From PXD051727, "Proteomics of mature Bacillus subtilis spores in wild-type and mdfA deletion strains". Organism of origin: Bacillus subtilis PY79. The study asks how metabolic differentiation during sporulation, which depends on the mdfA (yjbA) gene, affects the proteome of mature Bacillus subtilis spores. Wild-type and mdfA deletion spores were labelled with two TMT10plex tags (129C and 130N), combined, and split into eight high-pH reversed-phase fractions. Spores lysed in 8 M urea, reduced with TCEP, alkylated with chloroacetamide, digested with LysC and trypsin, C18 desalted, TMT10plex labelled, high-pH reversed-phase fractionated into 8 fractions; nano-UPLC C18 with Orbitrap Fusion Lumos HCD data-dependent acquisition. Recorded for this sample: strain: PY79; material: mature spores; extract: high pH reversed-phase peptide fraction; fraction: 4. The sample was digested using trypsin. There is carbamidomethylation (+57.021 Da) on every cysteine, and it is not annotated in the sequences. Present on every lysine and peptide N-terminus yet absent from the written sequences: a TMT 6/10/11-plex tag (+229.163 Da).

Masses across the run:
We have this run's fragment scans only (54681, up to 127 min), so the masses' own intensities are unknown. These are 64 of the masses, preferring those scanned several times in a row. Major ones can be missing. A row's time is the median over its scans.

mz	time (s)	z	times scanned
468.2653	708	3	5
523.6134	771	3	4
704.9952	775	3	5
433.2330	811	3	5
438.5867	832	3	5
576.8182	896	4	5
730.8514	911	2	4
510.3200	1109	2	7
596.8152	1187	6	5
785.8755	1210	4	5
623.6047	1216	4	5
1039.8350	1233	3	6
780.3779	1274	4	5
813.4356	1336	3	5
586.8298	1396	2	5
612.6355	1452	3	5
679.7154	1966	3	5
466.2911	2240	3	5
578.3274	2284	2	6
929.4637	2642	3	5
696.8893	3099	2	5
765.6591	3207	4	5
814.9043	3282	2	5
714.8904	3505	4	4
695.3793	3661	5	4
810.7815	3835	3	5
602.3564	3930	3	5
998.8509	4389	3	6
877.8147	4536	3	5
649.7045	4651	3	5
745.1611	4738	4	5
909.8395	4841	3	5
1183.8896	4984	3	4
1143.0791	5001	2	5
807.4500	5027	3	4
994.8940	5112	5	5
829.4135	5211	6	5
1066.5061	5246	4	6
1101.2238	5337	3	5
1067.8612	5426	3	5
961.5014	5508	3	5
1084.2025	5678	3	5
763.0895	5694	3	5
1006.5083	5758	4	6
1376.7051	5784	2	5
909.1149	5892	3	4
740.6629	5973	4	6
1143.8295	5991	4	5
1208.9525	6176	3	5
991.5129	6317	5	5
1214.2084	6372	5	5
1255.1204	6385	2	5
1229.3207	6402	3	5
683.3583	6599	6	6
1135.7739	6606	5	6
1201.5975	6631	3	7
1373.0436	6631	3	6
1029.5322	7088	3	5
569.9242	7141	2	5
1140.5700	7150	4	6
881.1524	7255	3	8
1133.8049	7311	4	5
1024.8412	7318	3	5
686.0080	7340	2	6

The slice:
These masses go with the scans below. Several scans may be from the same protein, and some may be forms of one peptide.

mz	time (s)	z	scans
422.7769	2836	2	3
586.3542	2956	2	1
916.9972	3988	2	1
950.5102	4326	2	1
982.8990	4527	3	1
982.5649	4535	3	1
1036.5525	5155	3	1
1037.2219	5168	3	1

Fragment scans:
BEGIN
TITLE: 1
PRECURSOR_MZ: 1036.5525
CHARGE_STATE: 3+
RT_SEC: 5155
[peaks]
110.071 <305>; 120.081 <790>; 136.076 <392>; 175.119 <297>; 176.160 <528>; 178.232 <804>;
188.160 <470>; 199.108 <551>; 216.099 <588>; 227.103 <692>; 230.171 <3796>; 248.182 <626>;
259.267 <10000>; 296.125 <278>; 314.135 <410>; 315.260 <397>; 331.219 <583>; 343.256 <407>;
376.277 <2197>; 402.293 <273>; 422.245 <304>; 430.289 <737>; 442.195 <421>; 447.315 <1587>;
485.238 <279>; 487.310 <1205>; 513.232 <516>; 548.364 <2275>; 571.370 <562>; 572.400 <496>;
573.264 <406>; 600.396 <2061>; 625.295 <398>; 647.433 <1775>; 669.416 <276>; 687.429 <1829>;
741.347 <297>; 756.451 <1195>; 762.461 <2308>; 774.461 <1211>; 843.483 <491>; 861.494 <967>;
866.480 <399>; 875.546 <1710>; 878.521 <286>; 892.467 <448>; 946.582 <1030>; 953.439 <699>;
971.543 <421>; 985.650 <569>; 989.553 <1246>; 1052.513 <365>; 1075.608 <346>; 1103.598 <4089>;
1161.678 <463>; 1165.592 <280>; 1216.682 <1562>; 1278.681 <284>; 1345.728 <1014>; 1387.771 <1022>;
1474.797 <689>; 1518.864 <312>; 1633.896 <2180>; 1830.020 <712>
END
Explained peaks: 376.277 = y1 | 447.315 = y2 | 548.364 = y3 | 647.433 = y4 | 762.461 = y5 | 875.546 = y6 | 946.582 = y7 | 1161.678 = y9 | 1387.771 = y11 | 331.219 = b1 | 430.289 = b2 | 487.310 = b3 | 600.396 = b4 | 687.429 = b5 | 774.461 = b6 | 861.494 = b7 | 989.553 = b8 | 1103.598 = b9 | 1216.682 = b10 | 1345.728 = b11 | 669.416 = b5-H2O | 756.451 = b6-H2O | 843.483 = b7-H2O | 971.543 = b8-H2O | 402.293 = a2 | 572.400 = a4 | 1075.608 = a9 | 199.108 = int(PE-CO) | 216.099 = int(SQ) | 227.103 = int(PE) | 296.125 = int(PES-H2O) | 314.135 = int(PES) | 442.195 = int(PESQ) | 485.238 = int(QNIE) | 513.232 = int(PESQA) | 120.081 = F immonium | 230.171 = tag ion
Peptide: TVGLSSSQNIEFLDPESQAIDVTAK, high
Protein: CdaA regulatory protein CdaR (cdaR, O34659)

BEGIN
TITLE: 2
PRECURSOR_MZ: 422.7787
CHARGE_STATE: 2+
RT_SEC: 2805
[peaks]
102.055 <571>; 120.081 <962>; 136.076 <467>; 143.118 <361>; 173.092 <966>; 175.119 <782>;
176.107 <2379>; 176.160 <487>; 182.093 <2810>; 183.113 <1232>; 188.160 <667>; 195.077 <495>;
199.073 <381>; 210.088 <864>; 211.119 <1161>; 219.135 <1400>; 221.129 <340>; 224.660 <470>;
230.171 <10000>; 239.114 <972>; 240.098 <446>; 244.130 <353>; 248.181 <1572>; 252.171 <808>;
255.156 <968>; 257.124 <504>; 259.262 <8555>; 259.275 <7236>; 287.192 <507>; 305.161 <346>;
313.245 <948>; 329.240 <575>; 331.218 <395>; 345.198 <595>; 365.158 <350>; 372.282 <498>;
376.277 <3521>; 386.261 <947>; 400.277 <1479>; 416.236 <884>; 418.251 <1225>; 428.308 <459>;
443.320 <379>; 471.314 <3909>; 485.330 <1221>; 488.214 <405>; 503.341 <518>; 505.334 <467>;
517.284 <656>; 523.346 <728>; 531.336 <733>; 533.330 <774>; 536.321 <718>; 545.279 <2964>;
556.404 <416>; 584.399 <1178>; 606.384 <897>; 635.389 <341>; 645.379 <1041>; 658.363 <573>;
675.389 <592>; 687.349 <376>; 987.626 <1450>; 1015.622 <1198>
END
Explained peaks: nothing assigned
Peptide: not identified

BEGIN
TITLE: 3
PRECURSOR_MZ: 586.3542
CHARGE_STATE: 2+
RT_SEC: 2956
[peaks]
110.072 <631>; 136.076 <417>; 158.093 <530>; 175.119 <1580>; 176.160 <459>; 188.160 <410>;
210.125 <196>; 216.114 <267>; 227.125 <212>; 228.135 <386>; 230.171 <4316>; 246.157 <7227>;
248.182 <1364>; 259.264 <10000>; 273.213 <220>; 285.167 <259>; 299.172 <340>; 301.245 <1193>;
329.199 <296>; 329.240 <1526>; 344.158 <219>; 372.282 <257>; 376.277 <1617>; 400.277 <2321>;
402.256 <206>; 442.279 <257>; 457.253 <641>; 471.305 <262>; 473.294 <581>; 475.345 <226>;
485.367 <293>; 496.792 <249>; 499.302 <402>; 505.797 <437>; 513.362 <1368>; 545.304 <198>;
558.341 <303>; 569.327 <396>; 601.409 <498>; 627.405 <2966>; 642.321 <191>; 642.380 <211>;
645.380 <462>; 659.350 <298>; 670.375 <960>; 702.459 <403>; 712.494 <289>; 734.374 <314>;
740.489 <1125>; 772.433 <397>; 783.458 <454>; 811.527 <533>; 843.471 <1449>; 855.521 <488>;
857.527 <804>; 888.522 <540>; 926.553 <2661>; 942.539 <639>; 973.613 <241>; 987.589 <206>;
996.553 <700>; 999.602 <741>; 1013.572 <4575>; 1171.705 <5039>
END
Explained peaks: 175.119 = y1 | 246.157 = y2 | 545.304 = y5 | 659.350 = y6 | 772.433 = y7 | 843.471 = y8 | 329.240 = b1 | 400.277 = b2 | 513.362 = b3 | 627.405 = b4 | 740.489 = b5 | 811.527 = b6 | 926.553 = b7 | 158.093 = y1-NH3 | 344.158 = y3-NH3 | 642.321 = y6-NH3 | 301.245 = a1 | 372.282 = a2 | 485.367 = a3 | 712.494 = a5 | 1171.705 = prec | 299.172 = int(AIN) | 230.171 = tag ion
Peptide: VAINLADAR, high
Protein: Pyrrolidone-carboxylate peptidase (pcp, P28618)

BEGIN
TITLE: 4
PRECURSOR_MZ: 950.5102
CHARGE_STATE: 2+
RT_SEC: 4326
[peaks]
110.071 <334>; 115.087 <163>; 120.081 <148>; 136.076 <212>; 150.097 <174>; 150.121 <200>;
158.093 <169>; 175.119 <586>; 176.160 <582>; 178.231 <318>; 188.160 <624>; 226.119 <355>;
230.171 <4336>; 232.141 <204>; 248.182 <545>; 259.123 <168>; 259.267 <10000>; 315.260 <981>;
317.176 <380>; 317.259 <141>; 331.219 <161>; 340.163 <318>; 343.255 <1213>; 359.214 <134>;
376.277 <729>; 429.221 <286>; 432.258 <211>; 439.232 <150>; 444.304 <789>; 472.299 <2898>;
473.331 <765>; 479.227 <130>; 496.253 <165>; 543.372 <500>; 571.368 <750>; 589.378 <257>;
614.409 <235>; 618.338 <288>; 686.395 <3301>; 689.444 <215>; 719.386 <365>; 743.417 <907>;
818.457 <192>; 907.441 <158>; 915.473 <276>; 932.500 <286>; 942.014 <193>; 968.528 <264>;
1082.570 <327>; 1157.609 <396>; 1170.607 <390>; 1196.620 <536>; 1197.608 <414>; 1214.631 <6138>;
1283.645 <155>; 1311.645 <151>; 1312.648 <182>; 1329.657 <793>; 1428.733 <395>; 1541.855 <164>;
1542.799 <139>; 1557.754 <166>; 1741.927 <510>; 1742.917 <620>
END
Explained peaks: 175.119 = y1 | 232.141 = y2 | 432.258 = y4 | 618.338 = y5 | 719.386 = y6 | 818.457 = y7 | 932.500 = y8 | 1157.609 = y10 | 1214.631 = y11 | 1329.657 = y12 | 1428.733 = y13 | 343.255 = b1 | 472.299 = b2 | 571.368 = b3 | 686.395 = b4 | 743.417 = b5 | 968.528 = b7 | 1082.570 = b8 | 158.093 = y1-NH3 | 915.473 = y8-NH3 | 1196.620 = y11-H2O | 1197.608 = y11-NH3 | 1311.645 = y12-H2O | 315.260 = a1 | 444.304 = a2 | 543.372 = a3 | 226.119 = int(PQ) | 340.163 = int(PQN) | 439.232 = int(PQNV) | 230.171 = tag ion | 1312.648 = y12-H2O iso1
Peptide: LEVN(+0.98)GPQNVTWSLGR, high
Protein: CdaA regulatory protein CdaR (cdaR, O34659)

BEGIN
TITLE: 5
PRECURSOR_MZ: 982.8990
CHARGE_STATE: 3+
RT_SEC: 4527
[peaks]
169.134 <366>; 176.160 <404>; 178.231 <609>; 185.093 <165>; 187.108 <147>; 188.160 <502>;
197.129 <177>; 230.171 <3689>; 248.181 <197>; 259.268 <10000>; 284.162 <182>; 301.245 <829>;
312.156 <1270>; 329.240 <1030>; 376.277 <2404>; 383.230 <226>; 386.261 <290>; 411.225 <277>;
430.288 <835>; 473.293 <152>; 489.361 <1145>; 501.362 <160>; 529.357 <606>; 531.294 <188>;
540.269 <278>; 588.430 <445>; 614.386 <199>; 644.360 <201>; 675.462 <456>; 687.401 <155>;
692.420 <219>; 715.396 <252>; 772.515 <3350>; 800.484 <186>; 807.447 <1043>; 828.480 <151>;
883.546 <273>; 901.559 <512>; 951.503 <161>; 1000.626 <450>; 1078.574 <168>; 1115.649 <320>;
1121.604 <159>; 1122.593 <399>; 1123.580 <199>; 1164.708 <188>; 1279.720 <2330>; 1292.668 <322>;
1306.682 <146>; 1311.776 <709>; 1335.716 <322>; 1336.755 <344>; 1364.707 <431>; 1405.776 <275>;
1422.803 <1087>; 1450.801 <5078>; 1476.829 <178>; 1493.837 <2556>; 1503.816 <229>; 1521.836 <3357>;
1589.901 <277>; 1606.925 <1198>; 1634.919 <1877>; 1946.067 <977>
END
Explained peaks: 376.277 = y1 | 489.361 = y2 | 588.430 = y3 | 675.462 = y4 | 772.515 = y5 | 901.559 = y6 | 1000.626 = y7 | 1115.649 = y8 | 1311.776 = y10 | 329.240 = b1 | 430.288 = b2 | 529.357 = b3 | 692.420 = b4 | 807.447 = b5 | 1164.708 = b6 | 1336.755 = b8 | 1450.801 = b9 | 1521.836 = b10 | 1634.919 = b11 | 1946.067 = b14 | 883.546 = y6-H2O | 1503.816 = b10-H2O | 301.245 = a1 | 501.362 = a3 | 1422.803 = a9 | 1493.837 = a10 | 1606.925 = a11 | 169.134 = int(PV-CO) | 185.093 = int(PS) | 187.108 = int(SV) | 197.129 = int(PV) | 284.162 = int(PSV) | 312.156 = int(PVD) | 411.225 = int(PVDV) | 473.293 = int(DK) | 540.269 = int(PVDVE) | 644.360 = int(KDGN) | 230.171 = tag ion
Peptide: VTVYDKDGNALPVDVEPSVIK selected as M+1, high
Protein: CdaA regulatory protein CdaR (cdaR, O34659)

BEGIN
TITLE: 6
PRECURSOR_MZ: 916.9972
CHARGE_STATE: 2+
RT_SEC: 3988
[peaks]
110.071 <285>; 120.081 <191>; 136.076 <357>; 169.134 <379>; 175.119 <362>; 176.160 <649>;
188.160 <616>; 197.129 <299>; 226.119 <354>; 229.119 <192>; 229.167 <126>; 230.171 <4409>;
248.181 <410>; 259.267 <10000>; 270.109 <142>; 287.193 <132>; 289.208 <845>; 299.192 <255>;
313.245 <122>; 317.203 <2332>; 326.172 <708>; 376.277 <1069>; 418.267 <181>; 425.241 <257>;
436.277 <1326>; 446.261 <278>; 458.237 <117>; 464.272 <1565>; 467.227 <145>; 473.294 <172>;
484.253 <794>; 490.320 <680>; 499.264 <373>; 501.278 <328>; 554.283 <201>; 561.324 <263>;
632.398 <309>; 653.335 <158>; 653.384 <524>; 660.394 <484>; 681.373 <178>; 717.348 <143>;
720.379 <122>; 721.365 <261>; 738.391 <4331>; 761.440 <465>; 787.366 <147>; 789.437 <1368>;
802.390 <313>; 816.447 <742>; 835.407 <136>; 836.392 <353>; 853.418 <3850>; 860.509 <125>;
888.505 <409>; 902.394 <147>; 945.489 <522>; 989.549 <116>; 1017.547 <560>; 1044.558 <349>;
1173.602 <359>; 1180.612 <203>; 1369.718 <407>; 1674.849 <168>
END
Explained peaks: 376.277 = y1 | 490.320 = y2 | 653.384 = y3 | 816.447 = y4 | 945.489 = y5 | 1044.558 = y6 | 1173.602 = y7 | 1369.718 = y9 | 317.203 = b1 | 464.272 = b2 | 561.324 = b3 | 660.394 = b4 | 789.437 = b5 | 888.505 = b6 | 1017.547 = b7 | 1180.612 = b8 | 473.294 = y2-NH3 | 446.261 = b2-H2O | 289.208 = a1 | 436.277 = a2 | 632.398 = a4 | 761.440 = a5 | 860.509 = a6 | 989.549 = a7 | 326.172 = int(PVE) | 425.241 = int(PVEV) | 554.283 = int(PVEVE) | 717.348 = int(PVEVEY) | 120.081 = F immonium | 136.076 = Y immonium | 230.171 = tag ion
Peptide: SFPVEVEYYNK, high
Protein: CdaA regulatory protein CdaR (cdaR, O34659)

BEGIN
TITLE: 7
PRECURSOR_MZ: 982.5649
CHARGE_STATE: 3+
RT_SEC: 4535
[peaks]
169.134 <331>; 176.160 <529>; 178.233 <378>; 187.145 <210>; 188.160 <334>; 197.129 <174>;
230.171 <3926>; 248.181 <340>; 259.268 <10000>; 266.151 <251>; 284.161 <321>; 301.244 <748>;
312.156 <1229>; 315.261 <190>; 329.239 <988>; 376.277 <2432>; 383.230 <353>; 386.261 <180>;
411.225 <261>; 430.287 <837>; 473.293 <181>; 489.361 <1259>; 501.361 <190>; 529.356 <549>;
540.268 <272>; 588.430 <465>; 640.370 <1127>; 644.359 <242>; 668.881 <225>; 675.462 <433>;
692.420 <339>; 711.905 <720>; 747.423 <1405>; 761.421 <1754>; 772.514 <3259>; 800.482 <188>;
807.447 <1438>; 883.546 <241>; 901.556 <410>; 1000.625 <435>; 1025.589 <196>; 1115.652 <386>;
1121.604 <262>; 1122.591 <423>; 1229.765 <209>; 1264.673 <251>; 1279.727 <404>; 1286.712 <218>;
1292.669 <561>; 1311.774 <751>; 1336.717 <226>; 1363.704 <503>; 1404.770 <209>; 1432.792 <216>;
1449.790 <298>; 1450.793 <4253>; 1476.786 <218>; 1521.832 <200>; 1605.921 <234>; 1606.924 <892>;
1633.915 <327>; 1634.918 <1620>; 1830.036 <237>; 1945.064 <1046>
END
Explained peaks: 376.277 = y1 | 489.361 = y2 | 588.430 = y3 | 675.462 = y4 | 772.514 = y5 | 901.556 = y6 | 1000.625 = y7 | 1115.652 = y8 | 1311.774 = y10 | 329.239 = b1 | 430.287 = b2 | 529.356 = b3 | 692.420 = b4 | 807.447 = b5 | 1279.727 = b7 | 640.370 = b7²⁺ | 668.881 = b8²⁺ | 1450.793 = b9 | 1521.832 = b10 | 761.421 = b10²⁺ | 1634.918 = b11 | 883.546 = y6-H2O | 1432.792 = b9-H2O | 301.244 = a1 | 501.361 = a3 | 1606.924 = a11 | 169.134 = int(PV-CO) | 197.129 = int(PV) | 266.151 = int(PSV-H2O) | 284.161 = int(PSV) | 312.156 = int(PVD) | 411.225 = int(PVDV) | 473.293 = int(DK) | 540.268 = int(PVDVE) | 644.359 = int(KDGN) | 230.171 = tag ion
Peptide: VTVYDKDGNALPVDVEPSVIK, high
Protein: CdaA regulatory protein CdaR (cdaR, O34659)

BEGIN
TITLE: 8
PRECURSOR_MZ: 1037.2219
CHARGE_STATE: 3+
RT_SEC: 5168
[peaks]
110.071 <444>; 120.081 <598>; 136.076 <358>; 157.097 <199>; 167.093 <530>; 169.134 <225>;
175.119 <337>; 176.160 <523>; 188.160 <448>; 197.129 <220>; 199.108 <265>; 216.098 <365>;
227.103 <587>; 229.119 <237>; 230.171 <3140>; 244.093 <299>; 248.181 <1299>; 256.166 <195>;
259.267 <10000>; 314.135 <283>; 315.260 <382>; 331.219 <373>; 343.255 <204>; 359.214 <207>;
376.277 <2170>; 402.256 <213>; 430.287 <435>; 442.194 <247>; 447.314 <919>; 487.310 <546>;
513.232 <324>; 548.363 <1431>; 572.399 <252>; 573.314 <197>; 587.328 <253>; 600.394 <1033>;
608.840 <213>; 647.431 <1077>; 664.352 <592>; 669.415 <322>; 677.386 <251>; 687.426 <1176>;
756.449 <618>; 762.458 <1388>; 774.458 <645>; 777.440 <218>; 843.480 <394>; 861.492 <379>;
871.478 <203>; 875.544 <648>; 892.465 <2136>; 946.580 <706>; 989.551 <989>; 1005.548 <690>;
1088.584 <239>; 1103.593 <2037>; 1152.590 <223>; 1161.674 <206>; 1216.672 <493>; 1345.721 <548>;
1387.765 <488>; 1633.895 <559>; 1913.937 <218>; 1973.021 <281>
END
Explained peaks: 376.277 = y1 | 447.314 = y2 | 548.363 = y3 | 647.431 = y4 | 762.458 = y5 | 875.544 = y6 | 946.580 = y7 | 1161.674 = y9 | 1387.765 = y11 | 331.219 = b1 | 430.287 = b2 | 487.310 = b3 | 600.394 = b4 | 687.426 = b5 | 774.458 = b6 | 861.492 = b7 | 989.551 = b8 | 1103.593 = b9 | 1216.672 = b10 | 1345.721 = b11 | 669.415 = b5-H2O | 756.449 = b6-H2O | 843.480 = b7-H2O | 572.399 = a4 | 157.097 = int(VG) | 199.108 = int(PE-CO) | 216.098 = int(SQ) | 227.103 = int(PE) | 229.119 = int(LD) | 314.135 = int(PES) | 442.194 = int(PESQ) | 513.232 = int(PESQA) | 120.081 = F immonium | 230.171 = tag ion
Peptide: TVGLSSSQNIEFLDPESQAIDVTAK selected as M+2, high
Protein: CdaA regulatory protein CdaR (cdaR, O34659)

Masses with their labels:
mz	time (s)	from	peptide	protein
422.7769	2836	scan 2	not assigned	-
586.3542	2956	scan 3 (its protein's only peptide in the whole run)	VAINLADAR	pcp (rests on one peptide)
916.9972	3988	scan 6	SFPVEVEYYNK	cdaR
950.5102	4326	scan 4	LEVN(+0.98)GPQNVTWSLGR	cdaR
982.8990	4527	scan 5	VTVYDKDGNALPVDVEPSVIK selected as M+1	cdaR
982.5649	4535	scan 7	VTVYDKDGNALPVDVEPSVIK	cdaR
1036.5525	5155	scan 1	TVGLSSSQNIEFLDPESQAIDVTAK	cdaR
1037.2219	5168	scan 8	TVGLSSSQNIEFLDPESQAIDVTAK selected as M+2	cdaR

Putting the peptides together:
- Scans 1, 4, 5, 6, 7 and 8: 4 peptides of CdaA regulatory protein CdaR (cdaR, O34659). These scans cover residues 142-152, 205-225, 333-357 and 389-403 of its 483 residues.